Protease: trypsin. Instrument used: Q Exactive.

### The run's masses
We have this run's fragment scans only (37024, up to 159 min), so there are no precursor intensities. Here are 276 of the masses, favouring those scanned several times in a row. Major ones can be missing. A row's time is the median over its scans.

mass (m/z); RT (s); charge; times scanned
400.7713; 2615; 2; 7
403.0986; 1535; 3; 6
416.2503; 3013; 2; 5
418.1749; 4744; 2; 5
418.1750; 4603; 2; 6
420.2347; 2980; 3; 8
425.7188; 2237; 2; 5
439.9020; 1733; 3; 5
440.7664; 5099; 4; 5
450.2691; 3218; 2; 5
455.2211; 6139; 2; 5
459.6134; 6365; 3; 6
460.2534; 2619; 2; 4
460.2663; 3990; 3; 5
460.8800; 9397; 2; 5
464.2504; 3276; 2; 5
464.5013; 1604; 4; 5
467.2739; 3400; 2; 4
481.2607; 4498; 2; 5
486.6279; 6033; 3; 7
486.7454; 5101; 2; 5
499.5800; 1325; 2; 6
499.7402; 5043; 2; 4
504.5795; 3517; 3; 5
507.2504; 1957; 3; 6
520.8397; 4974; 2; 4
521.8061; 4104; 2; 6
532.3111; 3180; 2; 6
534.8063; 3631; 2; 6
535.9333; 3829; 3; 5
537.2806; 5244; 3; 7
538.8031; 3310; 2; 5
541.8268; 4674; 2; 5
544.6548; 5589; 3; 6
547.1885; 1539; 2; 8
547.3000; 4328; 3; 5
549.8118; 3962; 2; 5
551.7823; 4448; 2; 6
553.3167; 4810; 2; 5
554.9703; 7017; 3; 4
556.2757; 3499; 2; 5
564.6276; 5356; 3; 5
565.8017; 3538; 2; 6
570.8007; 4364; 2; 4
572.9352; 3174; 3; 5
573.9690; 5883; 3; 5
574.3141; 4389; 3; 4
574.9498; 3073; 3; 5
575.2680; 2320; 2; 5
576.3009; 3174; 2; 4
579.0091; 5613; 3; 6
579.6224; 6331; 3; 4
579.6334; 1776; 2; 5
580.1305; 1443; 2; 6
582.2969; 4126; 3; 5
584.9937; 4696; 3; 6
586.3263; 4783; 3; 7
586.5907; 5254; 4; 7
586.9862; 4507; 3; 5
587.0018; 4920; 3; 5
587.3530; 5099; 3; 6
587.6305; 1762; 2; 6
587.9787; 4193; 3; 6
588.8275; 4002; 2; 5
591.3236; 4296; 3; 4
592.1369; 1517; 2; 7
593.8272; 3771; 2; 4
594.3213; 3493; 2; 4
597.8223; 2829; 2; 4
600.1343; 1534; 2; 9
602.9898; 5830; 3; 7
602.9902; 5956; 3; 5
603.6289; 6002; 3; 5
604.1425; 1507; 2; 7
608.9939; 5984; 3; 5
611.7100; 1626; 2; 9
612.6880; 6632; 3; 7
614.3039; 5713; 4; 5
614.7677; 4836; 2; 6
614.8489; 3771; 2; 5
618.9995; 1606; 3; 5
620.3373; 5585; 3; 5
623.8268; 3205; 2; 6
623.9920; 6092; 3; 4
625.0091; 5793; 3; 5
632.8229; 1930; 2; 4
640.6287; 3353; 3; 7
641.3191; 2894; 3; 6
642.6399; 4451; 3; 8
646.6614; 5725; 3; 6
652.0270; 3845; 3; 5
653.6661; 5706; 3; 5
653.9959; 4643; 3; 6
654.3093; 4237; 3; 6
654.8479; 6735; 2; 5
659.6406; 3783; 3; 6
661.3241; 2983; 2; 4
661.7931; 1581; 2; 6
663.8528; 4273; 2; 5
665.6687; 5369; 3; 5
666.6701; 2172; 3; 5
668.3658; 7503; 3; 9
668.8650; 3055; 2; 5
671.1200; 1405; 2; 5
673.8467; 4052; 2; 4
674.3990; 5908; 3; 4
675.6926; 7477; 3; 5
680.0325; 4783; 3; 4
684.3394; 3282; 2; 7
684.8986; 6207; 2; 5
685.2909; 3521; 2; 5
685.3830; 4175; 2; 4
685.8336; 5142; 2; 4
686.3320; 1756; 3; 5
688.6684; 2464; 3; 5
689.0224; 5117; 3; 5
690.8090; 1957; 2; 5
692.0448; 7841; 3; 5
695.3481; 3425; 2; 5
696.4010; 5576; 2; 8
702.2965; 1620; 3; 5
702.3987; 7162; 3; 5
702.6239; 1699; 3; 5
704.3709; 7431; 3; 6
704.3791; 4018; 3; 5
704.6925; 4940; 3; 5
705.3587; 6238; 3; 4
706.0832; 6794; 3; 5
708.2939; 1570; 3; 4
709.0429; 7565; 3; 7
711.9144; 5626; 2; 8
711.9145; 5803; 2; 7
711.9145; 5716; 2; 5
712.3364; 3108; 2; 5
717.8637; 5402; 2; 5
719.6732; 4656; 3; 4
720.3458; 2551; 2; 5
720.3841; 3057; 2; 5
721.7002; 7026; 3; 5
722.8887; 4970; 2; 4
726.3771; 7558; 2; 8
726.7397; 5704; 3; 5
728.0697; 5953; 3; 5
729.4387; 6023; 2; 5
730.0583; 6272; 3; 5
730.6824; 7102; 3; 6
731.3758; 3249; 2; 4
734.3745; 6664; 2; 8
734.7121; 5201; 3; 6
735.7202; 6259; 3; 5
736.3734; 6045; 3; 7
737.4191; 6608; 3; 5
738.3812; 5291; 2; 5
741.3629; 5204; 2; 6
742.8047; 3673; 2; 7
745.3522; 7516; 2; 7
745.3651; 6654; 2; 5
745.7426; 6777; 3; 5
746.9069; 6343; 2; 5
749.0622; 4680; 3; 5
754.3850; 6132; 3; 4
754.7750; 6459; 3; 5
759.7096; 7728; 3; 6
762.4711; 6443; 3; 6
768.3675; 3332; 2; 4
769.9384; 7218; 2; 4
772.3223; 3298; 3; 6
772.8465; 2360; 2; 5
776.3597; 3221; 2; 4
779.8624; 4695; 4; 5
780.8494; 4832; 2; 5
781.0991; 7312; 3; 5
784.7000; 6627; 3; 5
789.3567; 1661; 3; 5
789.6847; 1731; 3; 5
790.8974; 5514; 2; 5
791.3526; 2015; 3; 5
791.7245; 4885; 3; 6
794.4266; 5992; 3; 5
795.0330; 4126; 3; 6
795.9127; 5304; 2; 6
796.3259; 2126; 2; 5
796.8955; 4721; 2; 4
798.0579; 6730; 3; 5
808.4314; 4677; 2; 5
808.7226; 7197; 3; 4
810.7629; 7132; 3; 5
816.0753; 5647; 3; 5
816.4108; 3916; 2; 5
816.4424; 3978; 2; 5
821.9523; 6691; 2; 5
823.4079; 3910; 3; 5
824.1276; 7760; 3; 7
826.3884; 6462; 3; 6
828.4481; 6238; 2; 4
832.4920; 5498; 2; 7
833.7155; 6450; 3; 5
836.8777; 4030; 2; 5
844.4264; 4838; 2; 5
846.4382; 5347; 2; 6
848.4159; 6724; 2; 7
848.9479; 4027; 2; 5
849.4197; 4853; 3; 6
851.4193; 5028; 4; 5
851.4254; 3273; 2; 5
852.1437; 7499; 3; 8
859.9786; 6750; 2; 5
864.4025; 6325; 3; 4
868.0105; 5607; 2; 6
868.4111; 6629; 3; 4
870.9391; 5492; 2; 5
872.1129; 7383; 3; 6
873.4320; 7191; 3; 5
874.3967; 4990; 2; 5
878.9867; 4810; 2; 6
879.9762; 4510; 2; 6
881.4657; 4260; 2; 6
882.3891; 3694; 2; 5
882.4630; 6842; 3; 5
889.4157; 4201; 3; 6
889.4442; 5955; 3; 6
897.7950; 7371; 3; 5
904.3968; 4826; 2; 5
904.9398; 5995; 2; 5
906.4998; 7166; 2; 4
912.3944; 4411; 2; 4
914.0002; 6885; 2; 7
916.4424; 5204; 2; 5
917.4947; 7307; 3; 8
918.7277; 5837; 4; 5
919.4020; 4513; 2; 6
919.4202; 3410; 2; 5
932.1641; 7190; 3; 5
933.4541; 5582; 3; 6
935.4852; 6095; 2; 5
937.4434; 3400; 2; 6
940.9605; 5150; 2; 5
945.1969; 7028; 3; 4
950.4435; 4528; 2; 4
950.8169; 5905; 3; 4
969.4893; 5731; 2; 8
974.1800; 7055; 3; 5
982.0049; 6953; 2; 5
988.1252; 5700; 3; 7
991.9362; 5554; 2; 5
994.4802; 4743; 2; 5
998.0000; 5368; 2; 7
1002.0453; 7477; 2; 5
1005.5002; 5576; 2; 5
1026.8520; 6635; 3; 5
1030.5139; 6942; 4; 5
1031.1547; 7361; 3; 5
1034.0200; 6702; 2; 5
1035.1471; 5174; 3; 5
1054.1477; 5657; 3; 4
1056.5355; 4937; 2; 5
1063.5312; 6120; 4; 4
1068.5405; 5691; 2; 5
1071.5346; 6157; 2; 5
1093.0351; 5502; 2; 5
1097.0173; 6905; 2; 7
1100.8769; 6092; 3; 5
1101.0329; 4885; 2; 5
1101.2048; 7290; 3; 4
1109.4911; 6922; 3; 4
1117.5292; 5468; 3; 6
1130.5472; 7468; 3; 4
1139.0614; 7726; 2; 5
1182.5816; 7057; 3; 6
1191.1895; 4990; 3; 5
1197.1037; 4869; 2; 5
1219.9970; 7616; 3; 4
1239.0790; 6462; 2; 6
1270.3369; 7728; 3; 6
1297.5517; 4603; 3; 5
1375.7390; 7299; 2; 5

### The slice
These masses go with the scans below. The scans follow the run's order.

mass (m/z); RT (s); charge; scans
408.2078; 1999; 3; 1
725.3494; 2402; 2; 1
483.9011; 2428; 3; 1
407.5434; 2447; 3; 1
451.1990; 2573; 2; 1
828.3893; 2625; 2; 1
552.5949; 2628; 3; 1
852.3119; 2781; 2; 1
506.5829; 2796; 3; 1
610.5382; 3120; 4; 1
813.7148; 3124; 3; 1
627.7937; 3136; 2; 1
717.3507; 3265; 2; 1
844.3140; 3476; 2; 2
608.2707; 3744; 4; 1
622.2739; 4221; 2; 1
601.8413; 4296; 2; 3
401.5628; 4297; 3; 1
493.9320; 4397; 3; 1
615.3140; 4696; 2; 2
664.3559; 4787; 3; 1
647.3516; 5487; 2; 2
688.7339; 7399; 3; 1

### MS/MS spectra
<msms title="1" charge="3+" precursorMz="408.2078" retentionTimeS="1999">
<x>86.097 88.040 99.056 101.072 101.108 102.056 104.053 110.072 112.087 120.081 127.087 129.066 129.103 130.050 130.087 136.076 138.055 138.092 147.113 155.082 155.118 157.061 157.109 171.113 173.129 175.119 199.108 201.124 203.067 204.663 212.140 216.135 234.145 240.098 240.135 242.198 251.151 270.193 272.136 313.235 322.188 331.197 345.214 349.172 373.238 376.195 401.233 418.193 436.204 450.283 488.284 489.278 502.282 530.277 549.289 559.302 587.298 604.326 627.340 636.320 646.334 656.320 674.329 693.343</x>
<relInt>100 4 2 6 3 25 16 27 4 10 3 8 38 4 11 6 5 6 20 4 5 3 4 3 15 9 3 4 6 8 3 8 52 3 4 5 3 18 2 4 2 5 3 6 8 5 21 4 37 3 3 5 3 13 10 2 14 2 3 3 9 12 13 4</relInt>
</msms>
Peptide call: RLMEGSISN(+0.98)SK
Assignment confidence: 99%
Identified fragments: 86.10 (immonium L/I), 101.11 (immonium K), 102.06 (immonium E), 104.05 (immonium M), 112.09 (immonium R-NH3), 127.09 (b2-NH3²⁺), 129.10 (y1-H2O), 130.09 (y1-NH3), 147.11 (y1), 173.13 (int(SI-CO)), 201.12 (int(SI)), 203.07 (int(SN(+0.98))), 216.14 (y2-H2O), 234.15 (y2), 242.20 (a2), 270.19 (b2), 349.17 (y3), 373.24 (a3), 401.23 (b3), 418.19 (y4-H2O), 436.20 (y4), 502.28 (a4), 530.28 (b4), 549.29 (y5), 559.30 (a5), 587.30 (b5), 636.32 (y6), 646.33 (a6), 656.32 (b6-H2O), 674.33 (b6), 693.34 (y7)

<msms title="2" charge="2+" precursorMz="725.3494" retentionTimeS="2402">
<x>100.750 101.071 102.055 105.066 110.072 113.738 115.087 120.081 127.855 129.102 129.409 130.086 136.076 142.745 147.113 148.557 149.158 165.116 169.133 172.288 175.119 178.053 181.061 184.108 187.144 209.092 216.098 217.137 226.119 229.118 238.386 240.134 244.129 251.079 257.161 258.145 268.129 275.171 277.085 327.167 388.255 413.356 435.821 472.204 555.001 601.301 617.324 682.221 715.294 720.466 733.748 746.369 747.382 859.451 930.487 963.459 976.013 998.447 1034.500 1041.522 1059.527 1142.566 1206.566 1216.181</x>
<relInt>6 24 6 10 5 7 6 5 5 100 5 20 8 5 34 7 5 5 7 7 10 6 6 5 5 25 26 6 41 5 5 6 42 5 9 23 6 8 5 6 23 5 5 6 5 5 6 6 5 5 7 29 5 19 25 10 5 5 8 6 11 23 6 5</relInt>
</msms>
Peptide call: DKM(+15.99)EALENDLQK
Assignment confidence: 99%
Identified fragments: 101.07 (immonium Q), 102.06 (immonium E), 129.10 (y1-H2O), 130.09 (y1-NH3), 147.11 (y1), 226.12 (b2-H2O), 244.13 (b2), 257.16 (y2-H2O), 258.15 (y2-NH3), 275.17 (y2), 327.17 (b3-CH4SO), 388.26 (y3), 472.20 (int(LEND)), 617.32 (y5), 746.37 (y6), 859.45 (y7), 930.49 (y8), 998.45 (b9-CH4SO), 1041.52 (y9-H2O), 1059.53 (y9), 1142.57 (y10-CH4SO), 1206.57 (y10)

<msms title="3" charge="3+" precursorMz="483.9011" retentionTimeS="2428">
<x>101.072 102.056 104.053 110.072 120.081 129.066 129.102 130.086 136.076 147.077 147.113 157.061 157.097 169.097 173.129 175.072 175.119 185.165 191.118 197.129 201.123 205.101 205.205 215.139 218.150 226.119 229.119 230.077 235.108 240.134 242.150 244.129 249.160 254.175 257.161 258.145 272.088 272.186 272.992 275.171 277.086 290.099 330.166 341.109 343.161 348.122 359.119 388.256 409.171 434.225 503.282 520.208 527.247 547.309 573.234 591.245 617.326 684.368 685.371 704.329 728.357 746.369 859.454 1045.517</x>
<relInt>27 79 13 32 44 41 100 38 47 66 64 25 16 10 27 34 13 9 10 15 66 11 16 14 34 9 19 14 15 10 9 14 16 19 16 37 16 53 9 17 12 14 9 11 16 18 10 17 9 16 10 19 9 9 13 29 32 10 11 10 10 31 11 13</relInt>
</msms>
The same neutral mass as scan 2, in a different charge state and at about the same time. Recurring here: scan 2's b2, y1, y2, y3, y5, y6 and y7.
Peptide call: DKM(+15.99)EALENDLQK
Assignment confidence: 99%
Identified fragments: 101.07 (immonium Q), 102.06 (immonium E), 104.05 (immonium M), 129.10 (y1-H2O), 130.09 (y1-NH3), 147.11 (y1), 226.12 (b2-H2O), 244.13 (b2), 257.16 (y2-H2O), 258.15 (y2-NH3), 275.17 (y2), 341.11 (int(END-H2O)), 343.16 (int(NDL)), 348.12 (int(M(+15.99)EA)), 359.12 (int(END)), 388.26 (y3), 503.28 (y4), 520.21 (b4), 527.25 (b5-CH4SO), 573.23 (b5-H2O), 591.25 (b5), 617.33 (y5), 704.33 (b6), 728.36 (y6-H2O), 746.37 (y6), 859.45 (y7)

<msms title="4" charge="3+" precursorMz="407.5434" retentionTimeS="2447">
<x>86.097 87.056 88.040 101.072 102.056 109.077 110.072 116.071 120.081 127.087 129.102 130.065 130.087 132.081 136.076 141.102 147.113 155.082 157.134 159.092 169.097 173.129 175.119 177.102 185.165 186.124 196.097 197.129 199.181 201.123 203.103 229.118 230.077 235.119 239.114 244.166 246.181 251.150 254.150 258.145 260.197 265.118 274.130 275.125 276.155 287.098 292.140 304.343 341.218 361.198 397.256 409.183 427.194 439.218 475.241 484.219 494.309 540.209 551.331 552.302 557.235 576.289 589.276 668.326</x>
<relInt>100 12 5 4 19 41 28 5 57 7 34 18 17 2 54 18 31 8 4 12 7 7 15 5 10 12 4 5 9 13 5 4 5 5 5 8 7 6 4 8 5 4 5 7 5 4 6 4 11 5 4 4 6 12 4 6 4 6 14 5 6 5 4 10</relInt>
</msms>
Peptide call: STHTLEIYEK
Assignment confidence: 90%
Identified fragments: 86.10 (immonium L/I), 102.06 (immonium E), 110.07 (immonium H), 129.10 (y1-H2O), 130.09 (y1-NH3), 136.08 (immonium Y), 147.11 (y1), 258.15 (y2-H2O), 276.16 (y2), 409.18 (b4-H2O), 427.19 (b4), 439.22 (y3), 552.30 (y4)

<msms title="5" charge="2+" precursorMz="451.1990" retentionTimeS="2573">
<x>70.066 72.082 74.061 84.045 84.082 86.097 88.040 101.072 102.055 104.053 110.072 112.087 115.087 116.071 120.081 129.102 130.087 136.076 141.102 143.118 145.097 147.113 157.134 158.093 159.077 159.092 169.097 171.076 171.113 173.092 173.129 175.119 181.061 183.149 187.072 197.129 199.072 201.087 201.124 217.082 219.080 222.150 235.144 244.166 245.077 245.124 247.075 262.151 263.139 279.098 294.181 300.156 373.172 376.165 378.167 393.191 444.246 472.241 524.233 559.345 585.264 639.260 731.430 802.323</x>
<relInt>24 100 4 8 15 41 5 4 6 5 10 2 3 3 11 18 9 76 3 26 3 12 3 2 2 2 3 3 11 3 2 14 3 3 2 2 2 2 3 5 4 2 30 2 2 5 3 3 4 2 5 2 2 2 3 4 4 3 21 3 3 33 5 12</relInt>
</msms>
Peptide call: VYDMMSR
Assignment confidence: 99%
Identified fragments: 72.08 (immonium V), 88.04 (immonium D), 104.05 (immonium M), 112.09 (immonium R-NH3), 136.08 (immonium Y), 158.09 (y1-NH3), 175.12 (y1), 219.08 (int(MS)), 235.14 (a2), 247.08 (int(DM)), 262.15 (y2), 263.14 (b2), 279.10 (int(YD)), 376.17 (y3-NH3), 378.17 (b3), 393.19 (y3), 524.23 (y4), 639.26 (y5), 802.32 (y6)

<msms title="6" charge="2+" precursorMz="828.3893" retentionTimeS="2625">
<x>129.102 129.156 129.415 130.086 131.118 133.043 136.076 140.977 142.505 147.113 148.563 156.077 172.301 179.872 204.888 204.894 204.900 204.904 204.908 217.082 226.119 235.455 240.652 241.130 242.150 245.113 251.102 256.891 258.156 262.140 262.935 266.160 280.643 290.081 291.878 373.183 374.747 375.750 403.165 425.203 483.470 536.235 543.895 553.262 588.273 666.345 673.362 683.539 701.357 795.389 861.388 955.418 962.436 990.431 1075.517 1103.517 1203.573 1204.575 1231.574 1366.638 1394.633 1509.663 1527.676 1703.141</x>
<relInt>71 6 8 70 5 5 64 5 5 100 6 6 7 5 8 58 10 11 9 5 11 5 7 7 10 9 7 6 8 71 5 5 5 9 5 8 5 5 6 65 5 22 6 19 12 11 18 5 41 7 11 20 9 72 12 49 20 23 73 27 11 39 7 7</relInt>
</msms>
Peptide call: TRDSQIC(+57.02)ELQYDK
Assignment confidence: 99%
Identified fragments: 129.10 (y1-H2O), 130.09 (y1-NH3), 133.04 (immonium C(cam)), 136.08 (immonium Y), 147.11 (y1), 241.13 (b2-NH3), 242.15 (int(QI)), 245.11 (y2-NH3), 258.16 (b2), 262.14 (y2), 290.08 (int(C(+57.02)E)), 373.18 (b3), 403.17 (int(IC(+57.02)E)), 425.20 (y3), 536.24 (y4-NH3), 553.26 (y4), 588.27 (b5), 666.35 (y5), 673.36 (a6), 701.36 (b6), 795.39 (y6), 861.39 (b7), 955.42 (y7), 962.44 (a8), 990.43 (b8), 1075.52 (a9), 1103.52 (b9), 1203.57 (a10), 1204.58 (a10 isotope), 1231.57 (b10), 1366.64 (a11), 1394.63 (b11), 1509.66 (b12)

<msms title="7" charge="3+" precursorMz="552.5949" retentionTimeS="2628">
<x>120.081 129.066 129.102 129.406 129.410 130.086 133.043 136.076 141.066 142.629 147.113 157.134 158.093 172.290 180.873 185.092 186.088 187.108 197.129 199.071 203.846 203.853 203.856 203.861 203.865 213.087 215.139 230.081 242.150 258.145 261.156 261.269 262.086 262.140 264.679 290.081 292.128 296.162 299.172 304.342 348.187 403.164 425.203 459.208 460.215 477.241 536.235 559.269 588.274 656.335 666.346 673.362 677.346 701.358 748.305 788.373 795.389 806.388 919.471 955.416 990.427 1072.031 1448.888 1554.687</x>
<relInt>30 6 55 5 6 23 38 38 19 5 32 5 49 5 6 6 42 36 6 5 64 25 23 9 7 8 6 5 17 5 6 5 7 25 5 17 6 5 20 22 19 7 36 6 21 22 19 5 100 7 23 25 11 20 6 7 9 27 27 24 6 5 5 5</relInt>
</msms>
The same neutral mass as scan 6, in a different charge state and at about the same time. The peaks in common include scan 6's b6, b8, y1, y2, y3, y5, y6 and y7.
Peptide call: TRDSQIC(+57.02)ELQYDK
Assignment confidence: 99%
Identified fragments: 129.10 (y1-H2O), 130.09 (y1-NH3), 133.04 (immonium C(cam)), 136.08 (immonium Y), 147.11 (y1), 262.14 (y2), 403.16 (int(IC(+57.02)E)), 425.20 (y3), 460.22 (b4), 536.24 (y4-NH3), 588.27 (b5), 666.35 (y5), 673.36 (a6), 701.36 (b6), 795.39 (y6), 955.42 (y7), 990.43 (b8)
Further peaks fit a co-eluting peptide: NALETDLSNK (2+), giving 186.09 (b2), 261.16 (y2), 299.17 (b3), 348.19 (y3), 677.35 (y6), 806.39 (y7), 919.47 (y8)

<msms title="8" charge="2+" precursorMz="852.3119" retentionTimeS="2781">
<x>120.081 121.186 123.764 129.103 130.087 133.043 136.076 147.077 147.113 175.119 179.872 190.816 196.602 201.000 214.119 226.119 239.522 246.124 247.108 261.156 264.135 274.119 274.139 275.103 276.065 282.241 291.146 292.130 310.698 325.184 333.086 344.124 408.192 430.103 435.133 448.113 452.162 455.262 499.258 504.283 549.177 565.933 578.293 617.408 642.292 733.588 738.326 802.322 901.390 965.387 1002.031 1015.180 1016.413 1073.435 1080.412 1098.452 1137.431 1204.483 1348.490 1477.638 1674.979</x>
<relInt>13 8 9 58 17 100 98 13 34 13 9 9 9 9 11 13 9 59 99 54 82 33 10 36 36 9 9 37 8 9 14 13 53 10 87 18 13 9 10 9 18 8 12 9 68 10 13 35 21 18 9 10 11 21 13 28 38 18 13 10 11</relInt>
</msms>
Peptide call: QYC(+57.02)DGDYC(+57.02)SFM(+15.99)NK
Assignment confidence: 99%
Identified fragments: 120.08 (immonium F), 129.10 (y1-H2O), 130.09 (y1-NH3), 133.04 (immonium C(cam)), 136.08 (immonium Y), 147.11 (y1), 261.16 (y2), 264.14 (a2), 274.12 (b2-H2O), 275.10 (b2-NH3), 276.07 (int(C(+57.02)D)), 292.13 (b2), 333.09 (int(C(+57.02)DG)), 408.19 (y3), 435.13 (b3-NH3), 448.11 (int(C(+57.02)DGD)), 452.16 (b3), 549.18 (b4-H2O), 578.29 (y5-CH4SO), 642.29 (y5), 738.33 (y6-CH4SO), 802.32 (y6), 901.39 (y7-CH4SO), 965.39 (y7), 1016.41 (y8-CH4SO), 1073.44 (y9-CH4SO), 1080.41 (y8), 1137.43 (y9), 1348.49 (y11-CH4SO)

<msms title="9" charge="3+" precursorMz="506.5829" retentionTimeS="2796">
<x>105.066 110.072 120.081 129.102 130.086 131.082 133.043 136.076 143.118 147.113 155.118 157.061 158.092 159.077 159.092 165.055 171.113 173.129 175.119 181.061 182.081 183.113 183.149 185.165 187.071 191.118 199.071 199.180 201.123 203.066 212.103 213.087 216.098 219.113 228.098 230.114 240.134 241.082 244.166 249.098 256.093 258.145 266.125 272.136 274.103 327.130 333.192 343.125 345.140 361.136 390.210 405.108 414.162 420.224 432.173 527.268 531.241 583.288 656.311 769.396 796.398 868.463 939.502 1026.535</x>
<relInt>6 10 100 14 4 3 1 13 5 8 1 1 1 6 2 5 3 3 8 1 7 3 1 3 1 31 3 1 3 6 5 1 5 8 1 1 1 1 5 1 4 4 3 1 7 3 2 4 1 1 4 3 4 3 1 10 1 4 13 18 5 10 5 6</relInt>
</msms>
Peptide call: unknown

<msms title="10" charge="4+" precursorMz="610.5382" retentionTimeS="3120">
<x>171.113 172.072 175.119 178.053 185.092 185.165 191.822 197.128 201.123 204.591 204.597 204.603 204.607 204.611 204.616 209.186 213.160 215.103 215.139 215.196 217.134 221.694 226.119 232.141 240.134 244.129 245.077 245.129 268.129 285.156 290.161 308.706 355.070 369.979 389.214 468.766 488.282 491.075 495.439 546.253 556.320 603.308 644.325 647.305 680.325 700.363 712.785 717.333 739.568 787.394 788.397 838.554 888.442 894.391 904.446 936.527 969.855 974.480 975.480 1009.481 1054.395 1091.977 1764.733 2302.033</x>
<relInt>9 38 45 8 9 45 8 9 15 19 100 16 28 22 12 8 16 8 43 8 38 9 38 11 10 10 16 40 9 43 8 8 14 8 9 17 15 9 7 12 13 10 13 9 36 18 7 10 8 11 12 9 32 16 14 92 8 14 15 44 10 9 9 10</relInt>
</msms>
Peptide call: GLHDQVDELGN(+0.98)EDKTSPDVVDR
Assignment confidence: 90%
Identified fragments: 171.11 (b2), 175.12 (y1), 290.16 (b3-H2O), 389.21 (y3), 488.28 (y4), 603.31 (y5), 700.36 (y6), 717.33 (b20³⁺), 787.39 (y7), 888.44 (y8), 894.39 (b8)

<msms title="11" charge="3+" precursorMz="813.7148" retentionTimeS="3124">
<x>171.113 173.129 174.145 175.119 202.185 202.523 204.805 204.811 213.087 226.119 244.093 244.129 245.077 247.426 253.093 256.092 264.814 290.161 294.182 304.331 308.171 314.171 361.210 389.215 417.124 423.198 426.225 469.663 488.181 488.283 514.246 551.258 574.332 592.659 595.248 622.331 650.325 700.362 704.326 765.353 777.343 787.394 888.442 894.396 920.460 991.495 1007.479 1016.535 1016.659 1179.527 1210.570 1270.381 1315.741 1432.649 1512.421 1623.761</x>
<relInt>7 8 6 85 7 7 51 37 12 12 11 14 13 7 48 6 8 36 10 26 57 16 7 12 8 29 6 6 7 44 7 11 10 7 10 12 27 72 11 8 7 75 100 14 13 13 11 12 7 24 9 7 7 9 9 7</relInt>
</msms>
The same neutral mass as scan 10, at another charge and at about the same time. Recurring here: that scan's b2, b8, y1, y3, y4, y6, y7 and y8.
Peptide call: GLHDQVDELGN(+0.98)EDKTSPDVVDR
Assignment confidence: 90%
Identified fragments: 171.11 (b2), 175.12 (y1), 213.09 (int(PD)), 244.09 (int(DQ)), 244.13 (int(DK)), 245.08 (int(DE)), 253.09 (int(HD)), 290.16 (b3-H2O), 308.17 (b3), 314.17 (int(DVV)), 389.22 (y3), 417.12 (int(GN(+0.98)ED)), 423.20 (b4), 488.28 (y4), 551.26 (b5), 622.33 (a6), 650.33 (b6), 700.36 (y6), 765.35 (b7), 787.39 (y7), 888.44 (y8), 894.40 (b8), 1007.48 (b9), 1016.54 (y9), 1179.53 (b11), 1432.65 (y13)

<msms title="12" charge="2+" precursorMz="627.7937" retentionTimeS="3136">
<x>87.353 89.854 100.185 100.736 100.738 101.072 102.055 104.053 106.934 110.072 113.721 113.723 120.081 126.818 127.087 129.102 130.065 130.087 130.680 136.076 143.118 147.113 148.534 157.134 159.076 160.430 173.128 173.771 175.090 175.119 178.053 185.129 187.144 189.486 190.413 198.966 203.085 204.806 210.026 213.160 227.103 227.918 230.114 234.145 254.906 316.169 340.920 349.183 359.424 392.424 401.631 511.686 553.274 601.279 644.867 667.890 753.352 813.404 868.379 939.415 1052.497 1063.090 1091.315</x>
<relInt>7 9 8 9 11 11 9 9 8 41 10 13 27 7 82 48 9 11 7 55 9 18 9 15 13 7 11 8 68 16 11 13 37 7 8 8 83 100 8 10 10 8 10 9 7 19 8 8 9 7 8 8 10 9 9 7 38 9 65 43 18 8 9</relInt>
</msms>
Peptide call: AMLADAENYTR
Assignment confidence: 99%
Identified fragments: 102.06 (immonium E), 104.05 (immonium M), 136.08 (immonium Y), 175.09 (a2), 175.12 (y1), 203.09 (b2), 316.17 (b3), 553.27 (y4), 753.35 (y6), 868.38 (y7), 939.42 (y8), 1052.50 (y9)

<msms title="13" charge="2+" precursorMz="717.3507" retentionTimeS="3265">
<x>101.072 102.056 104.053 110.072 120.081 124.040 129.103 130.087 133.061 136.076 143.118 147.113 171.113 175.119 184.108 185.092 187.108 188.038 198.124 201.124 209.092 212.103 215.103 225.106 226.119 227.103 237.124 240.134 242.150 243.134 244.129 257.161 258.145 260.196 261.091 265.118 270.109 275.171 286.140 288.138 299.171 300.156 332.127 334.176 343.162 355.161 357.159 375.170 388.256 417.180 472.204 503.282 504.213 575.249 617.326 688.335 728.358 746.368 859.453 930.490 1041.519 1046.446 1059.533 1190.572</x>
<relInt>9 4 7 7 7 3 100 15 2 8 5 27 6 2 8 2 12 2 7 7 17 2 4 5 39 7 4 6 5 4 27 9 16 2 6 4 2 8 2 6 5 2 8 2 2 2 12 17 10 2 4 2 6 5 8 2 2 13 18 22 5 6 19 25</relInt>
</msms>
Against scan 3, the neutral mass is about 15.99 Da lighter. Shared peaks include scan 3's b2, y1, y2, y3, y4, y5, y6 and y7. Shifted by that mass: that scan's b4 to 504.21, b5 to 575.25, b6 to 688.34.
Peptide call: DKMEALENDLQK
Assignment confidence: 99%
Identified fragments: 101.07 (immonium Q), 102.06 (immonium E), 104.05 (immonium M), 129.10 (y1-H2O), 130.09 (y1-NH3), 147.11 (y1), 226.12 (b2-H2O), 227.10 (b2-NH3), 242.15 (int(LQ)), 243.13 (int(LE)), 244.13 (b2), 257.16 (y2-H2O), 258.15 (y2-NH3), 261.09 (int(ME)), 275.17 (y2), 332.13 (int(MEA)), 343.16 (int(NDL)), 357.16 (b3-H2O), 375.17 (b3), 388.26 (y3), 472.20 (int(LEND)), 503.28 (y4), 504.21 (b4), 575.25 (b5), 617.33 (y5), 688.34 (b6), 728.36 (y6-H2O), 746.37 (y6), 859.45 (y7), 930.49 (y8), 1041.52 (y9-H2O), 1046.45 (b9), 1059.53 (y9), 1190.57 (y10)

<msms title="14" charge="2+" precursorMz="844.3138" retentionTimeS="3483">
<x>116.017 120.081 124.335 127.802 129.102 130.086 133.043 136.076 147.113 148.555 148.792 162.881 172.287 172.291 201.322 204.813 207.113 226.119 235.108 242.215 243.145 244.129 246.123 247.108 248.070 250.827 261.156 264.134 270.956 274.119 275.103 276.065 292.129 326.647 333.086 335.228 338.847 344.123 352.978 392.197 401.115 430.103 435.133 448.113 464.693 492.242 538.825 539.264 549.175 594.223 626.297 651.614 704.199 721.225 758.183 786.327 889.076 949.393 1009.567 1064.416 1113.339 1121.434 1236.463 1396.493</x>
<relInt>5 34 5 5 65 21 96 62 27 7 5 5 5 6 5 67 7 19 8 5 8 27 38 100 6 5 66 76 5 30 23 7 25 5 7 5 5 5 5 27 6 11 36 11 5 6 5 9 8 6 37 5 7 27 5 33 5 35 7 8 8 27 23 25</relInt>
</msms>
Compared with scan 8, this peptide measures about 16.00 Da lighter. Recurring here: that scan's b2, y1 and y2. Moved by the same mass: that scan's y3 to 392.20, y5 to 626.30, y6 to 786.33, y7 to 949.39, y8 to 1064.42.
Peptide call: QYC(+57.02)DGDYC(+57.02)SFMNK
Assignment confidence: 99%
Identified fragments: 120.08 (immonium F), 129.10 (y1-H2O), 130.09 (y1-NH3), 133.04 (immonium C(cam)), 136.08 (immonium Y), 147.11 (y1), 207.11 (int(SF-CO)), 235.11 (int(SF)), 243.15 (y2-H2O), 244.13 (y2-NH3), 248.07 (int(C(+57.02)S)), 261.16 (y2), 264.13 (a2), 274.12 (b2-H2O), 275.10 (b2-NH3), 276.07 (int(C(+57.02)D)), 292.13 (b2), 333.09 (int(C(+57.02)DG)), 392.20 (y3), 435.13 (b3-NH3), 448.11 (int(C(+57.02)DGD)), 539.26 (y4), 549.18 (b4-H2O), 626.30 (y5), 721.23 (b6-H2O), 786.33 (y6), 949.39 (y7), 1064.42 (y8), 1121.43 (y9), 1236.46 (y10), 1396.49 (y11)

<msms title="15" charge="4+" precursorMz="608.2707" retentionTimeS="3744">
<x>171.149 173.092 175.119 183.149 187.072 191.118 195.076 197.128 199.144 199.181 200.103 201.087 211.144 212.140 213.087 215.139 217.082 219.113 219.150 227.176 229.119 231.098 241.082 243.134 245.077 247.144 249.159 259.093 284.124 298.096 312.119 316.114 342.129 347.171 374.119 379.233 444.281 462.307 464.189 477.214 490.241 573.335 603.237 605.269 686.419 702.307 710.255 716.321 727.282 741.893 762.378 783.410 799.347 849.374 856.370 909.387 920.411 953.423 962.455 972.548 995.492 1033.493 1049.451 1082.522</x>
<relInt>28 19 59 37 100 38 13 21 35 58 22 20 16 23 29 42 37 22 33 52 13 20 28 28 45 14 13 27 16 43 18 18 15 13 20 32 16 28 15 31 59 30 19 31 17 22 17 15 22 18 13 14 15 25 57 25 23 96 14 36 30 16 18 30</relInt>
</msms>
Peptide call: ADEEAFVSDRDELPGGHDWER
Assignment confidence: 90%
Identified fragments: 175.12 (y1), 187.07 (b2), 316.11 (b3), 374.12 (int(DEE)), 464.19 (int(PGGHD)), 477.21 (y8²⁺), 490.24 (y3), 605.27 (y4), 799.35 (y6), 856.37 (y7), 953.42 (y8)

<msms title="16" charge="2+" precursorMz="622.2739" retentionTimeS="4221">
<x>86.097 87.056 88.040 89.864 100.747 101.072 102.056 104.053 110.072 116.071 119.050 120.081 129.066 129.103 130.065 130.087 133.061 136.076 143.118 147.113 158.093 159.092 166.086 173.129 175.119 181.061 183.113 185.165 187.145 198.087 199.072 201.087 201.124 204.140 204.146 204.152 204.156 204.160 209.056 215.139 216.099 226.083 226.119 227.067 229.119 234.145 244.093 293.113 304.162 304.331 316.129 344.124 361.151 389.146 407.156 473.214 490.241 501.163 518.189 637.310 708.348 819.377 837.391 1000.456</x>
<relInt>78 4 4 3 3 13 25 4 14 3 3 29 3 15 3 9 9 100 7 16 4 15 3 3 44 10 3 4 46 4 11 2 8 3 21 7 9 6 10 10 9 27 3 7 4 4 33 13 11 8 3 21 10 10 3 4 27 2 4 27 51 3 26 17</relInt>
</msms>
Peptide call: ENYEAFWER
Assignment confidence: 99%
Identified fragments: 87.06 (immonium N), 102.06 (a1), 120.08 (immonium F), 136.08 (immonium Y), 158.09 (y1-NH3), 159.09 (immonium W), 175.12 (y1), 201.09 (int(EA)), 216.10 (a2), 226.08 (b2-H2O), 227.07 (b2-NH3), 244.09 (b2), 293.11 (int(YE)), 304.16 (y2), 316.13 (int(WE)), 389.15 (b3-H2O), 407.16 (b3), 473.21 (y3-NH3), 490.24 (y3), 518.19 (b4-H2O), 637.31 (y4), 708.35 (y5), 819.38 (y6-H2O), 837.39 (y6), 1000.46 (y7)

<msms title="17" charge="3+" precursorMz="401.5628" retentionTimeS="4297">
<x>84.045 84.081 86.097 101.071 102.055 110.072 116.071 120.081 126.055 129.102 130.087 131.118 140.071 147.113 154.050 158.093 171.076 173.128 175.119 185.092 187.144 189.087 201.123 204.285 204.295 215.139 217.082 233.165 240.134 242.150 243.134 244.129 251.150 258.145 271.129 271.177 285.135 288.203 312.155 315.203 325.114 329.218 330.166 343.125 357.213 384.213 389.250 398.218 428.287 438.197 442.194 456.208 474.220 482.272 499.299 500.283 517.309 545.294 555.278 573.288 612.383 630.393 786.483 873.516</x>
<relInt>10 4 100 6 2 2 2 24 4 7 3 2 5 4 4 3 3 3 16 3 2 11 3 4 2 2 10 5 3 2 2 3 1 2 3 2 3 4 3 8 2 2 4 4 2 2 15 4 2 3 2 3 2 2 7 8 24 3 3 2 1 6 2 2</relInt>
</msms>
Peptide call: SELSGVIQTLR
Assignment confidence: 99%
Identified fragments: 84.05 (immonium E-H2O), 86.10 (immonium L/I), 101.07 (immonium Q), 102.06 (immonium E), 158.09 (y1-NH3), 173.13 (int(LS-CO)), 175.12 (y1), 187.14 (int(TL-CO)), 189.09 (a2), 201.12 (int(LS)), 215.14 (int(TL)), 217.08 (b2), 240.13 (int(LSG-H2O)), 242.15 (int(IQ)), 243.13 (int(EL)), 244.13 (int(SGV)), 258.15 (int(LSG)), 271.18 (y2-NH3), 288.20 (y2), 312.16 (b3-H2O), 330.17 (b3), 357.21 (int(LSGV)), 389.25 (y3), 456.21 (b5-H2O), 474.22 (b5), 499.30 (y4-H2O), 500.28 (y4-NH3), 517.31 (y4), 545.29 (a6), 555.28 (b6-H2O), 573.29 (b6), 612.38 (y5-H2O), 630.39 (y5), 786.48 (y7), 873.52 (y8)

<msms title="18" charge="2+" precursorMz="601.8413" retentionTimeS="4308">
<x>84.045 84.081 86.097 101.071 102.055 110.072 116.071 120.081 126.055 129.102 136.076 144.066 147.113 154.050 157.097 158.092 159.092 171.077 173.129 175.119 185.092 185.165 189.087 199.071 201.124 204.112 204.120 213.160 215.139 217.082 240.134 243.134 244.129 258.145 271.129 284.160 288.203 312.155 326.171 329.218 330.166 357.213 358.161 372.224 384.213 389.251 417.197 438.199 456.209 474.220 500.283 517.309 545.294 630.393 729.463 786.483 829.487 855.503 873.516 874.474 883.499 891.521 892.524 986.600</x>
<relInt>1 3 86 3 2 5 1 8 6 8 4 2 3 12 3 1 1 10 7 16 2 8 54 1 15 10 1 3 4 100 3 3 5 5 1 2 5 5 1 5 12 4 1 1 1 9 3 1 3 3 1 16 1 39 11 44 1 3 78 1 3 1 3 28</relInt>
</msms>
Same neutral mass as scan 17, at another charge and at about the same time. Recurring here: scan 17's b5, y1, y2, y3, y4, y5, y7 and y8.
Peptide call: SELSGVIQTLR
Assignment confidence: 99%
Identified fragments: 84.05 (immonium E-H2O), 86.10 (immonium L/I), 101.07 (immonium Q), 102.06 (immonium E), 129.10 (int(GV-CO)), 157.10 (int(GV)), 158.09 (y1-NH3), 173.13 (int(LS-CO)), 175.12 (y1), 185.17 (int(VI-CO)), 189.09 (a2), 199.07 (b2-H2O), 201.12 (int(LS)), 213.16 (int(VI)), 215.14 (int(TL)), 217.08 (b2), 240.13 (int(LSG-H2O)), 243.13 (int(EL)), 244.13 (int(SGV)), 258.15 (int(LSG)), 288.20 (y2), 312.16 (b3-H2O), 330.17 (b3), 357.21 (int(LSGV)), 372.22 (y3-NH3), 389.25 (y3), 417.20 (b4), 456.21 (b5-H2O), 474.22 (b5), 500.28 (y4-NH3), 517.31 (y4), 630.39 (y5), 729.46 (y6), 786.48 (y7), 855.50 (y8-H2O), 873.52 (y8), 986.60 (y9)

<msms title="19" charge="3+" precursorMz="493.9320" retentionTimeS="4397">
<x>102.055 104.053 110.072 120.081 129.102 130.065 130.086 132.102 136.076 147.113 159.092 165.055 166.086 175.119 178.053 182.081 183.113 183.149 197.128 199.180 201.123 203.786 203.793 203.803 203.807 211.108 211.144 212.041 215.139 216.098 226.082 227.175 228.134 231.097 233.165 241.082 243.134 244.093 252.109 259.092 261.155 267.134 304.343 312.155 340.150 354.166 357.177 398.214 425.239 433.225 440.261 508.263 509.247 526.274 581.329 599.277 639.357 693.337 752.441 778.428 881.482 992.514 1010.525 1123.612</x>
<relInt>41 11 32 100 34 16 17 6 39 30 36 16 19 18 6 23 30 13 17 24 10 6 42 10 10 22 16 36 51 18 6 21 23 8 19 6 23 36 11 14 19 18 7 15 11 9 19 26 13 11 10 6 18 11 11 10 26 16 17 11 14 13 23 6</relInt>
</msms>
Peptide call: none found

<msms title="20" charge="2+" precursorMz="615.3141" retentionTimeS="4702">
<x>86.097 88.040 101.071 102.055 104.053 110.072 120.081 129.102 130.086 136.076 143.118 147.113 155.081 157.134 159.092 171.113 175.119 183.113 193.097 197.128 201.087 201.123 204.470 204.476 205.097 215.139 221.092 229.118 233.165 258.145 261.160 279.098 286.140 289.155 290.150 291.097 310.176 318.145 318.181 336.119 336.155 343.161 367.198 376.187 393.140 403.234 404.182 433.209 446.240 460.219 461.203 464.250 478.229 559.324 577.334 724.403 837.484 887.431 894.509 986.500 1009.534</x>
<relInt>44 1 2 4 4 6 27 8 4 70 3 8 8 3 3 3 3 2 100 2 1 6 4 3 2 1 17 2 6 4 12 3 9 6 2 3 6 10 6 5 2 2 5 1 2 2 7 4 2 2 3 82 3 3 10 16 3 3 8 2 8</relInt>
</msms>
Peptide call: GYDGLFLPGYK
Assignment confidence: 99%
Identified fragments: 86.10 (immonium L/I), 88.04 (immonium D), 120.08 (immonium F), 129.10 (y1-H2O), 130.09 (y1-NH3), 136.08 (immonium Y), 143.12 (int(GL-CO)), 147.11 (y1), 155.08 (int(PG)), 171.11 (int(GL)), 193.10 (a2), 221.09 (b2), 233.17 (int(LF-CO)), 261.16 (int(LF)), 279.10 (int(YD)), 286.14 (int(DGL)), 310.18 (y2), 318.15 (int(PGY)), 318.18 (int(GLF)), 336.12 (b3), 367.20 (y3), 393.14 (b4), 433.21 (int(DGLF)), 446.24 (y4-H2O), 464.25 (y4), 577.33 (y5), 724.40 (y6), 837.48 (y7), 894.51 (y8), 1009.53 (y9)

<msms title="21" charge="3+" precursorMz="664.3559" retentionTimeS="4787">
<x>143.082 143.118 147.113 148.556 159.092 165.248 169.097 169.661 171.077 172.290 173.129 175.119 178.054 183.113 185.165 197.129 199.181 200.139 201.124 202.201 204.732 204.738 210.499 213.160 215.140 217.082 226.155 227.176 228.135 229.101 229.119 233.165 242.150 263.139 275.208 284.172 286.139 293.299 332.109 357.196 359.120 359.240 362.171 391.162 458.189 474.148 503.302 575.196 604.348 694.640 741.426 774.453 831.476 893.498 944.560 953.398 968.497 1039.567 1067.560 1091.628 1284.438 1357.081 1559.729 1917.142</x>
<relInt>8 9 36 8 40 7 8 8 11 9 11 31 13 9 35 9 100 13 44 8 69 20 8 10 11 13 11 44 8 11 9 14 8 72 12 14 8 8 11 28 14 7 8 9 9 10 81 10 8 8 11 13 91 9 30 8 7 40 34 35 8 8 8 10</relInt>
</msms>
Peptide call: ILTDDQDVFLGGLTPMKK
Assignment confidence: 99%
Identified fragments: 147.11 (y1), 199.18 (a2), 227.18 (b2), 228.14 (int(LGG)), 275.21 (y2), 332.11 (int(TDD)), 357.20 (int(PMK)), 359.12 (int(DDQ)), 362.17 (int(DVF)), 458.19 (int(DQDV)), 474.15 (int(DDQD)), 503.30 (y4), 604.35 (y5), 774.45 (y7), 831.48 (y8), 944.56 (y9), 1091.63 (y10)

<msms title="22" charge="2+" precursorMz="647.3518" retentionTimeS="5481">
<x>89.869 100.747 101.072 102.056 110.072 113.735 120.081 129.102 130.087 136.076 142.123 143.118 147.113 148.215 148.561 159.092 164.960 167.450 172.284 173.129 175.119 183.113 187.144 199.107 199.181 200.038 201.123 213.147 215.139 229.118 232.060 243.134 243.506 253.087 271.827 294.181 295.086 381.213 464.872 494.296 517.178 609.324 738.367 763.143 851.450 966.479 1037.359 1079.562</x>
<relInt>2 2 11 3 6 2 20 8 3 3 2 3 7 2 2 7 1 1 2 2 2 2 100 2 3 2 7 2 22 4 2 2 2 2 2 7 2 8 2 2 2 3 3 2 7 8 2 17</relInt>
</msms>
Peptide call: TILDLEDLSFK
Assignment confidence: 99%
Identified fragments: 102.06 (immonium E), 120.08 (immonium F), 129.10 (y1-H2O), 130.09 (y1-NH3), 147.11 (y1), 173.13 (int(LS-CO)), 183.11 (int(LS-H2O)), 187.14 (a2), 201.12 (int(LS)), 215.14 (b2), 229.12 (int(LD)), 243.13 (int(LE)), 294.18 (y2), 381.21 (y3), 494.30 (y4), 609.32 (y5), 738.37 (y6), 851.45 (y7), 966.48 (y8), 1079.56 (y9)

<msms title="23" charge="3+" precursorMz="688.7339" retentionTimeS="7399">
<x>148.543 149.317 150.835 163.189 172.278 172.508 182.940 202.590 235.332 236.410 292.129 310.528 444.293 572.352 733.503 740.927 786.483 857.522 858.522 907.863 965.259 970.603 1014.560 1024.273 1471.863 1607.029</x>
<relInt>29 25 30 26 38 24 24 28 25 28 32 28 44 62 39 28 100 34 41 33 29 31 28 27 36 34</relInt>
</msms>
Peptide call: LSFATGLIYQLATLQAVVR
Assignment confidence: 90%
Identified fragments: 444.29 (y4), 572.35 (y5), 786.48 (y7), 857.52 (y8), 970.60 (y9)

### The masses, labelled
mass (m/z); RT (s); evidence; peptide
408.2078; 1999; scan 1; RLMEGSISN(+0.98)SK
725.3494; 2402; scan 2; DKM(+15.99)EALENDLQK
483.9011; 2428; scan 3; DKM(+15.99)EALENDLQK
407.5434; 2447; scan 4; STHTLEIYEK
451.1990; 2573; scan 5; VYDMMSR
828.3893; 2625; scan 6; TRDSQIC(+57.02)ELQYDK
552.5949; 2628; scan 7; TRDSQIC(+57.02)ELQYDK
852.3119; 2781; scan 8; QYC(+57.02)DGDYC(+57.02)SFM(+15.99)NK
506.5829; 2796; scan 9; not assigned
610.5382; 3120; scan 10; GLHDQVDELGN(+0.98)EDKTSPDVVDR
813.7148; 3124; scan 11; GLHDQVDELGN(+0.98)EDKTSPDVVDR
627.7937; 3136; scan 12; AMLADAENYTR
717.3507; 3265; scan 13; DKMEALENDLQK
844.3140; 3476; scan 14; QYC(+57.02)DGDYC(+57.02)SFMNK
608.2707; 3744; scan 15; ADEEAFVSDRDELPGGHDWER
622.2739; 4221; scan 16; ENYEAFWER
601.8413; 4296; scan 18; SELSGVIQTLR
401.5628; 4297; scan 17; SELSGVIQTLR
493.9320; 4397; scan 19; not assigned
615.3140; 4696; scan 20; GYDGLFLPGYK
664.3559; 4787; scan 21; ILTDDQDVFLGGLTPMKK
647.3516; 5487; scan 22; TILDLEDLSFK
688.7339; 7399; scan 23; LSFATGLIYQLATLQAVVR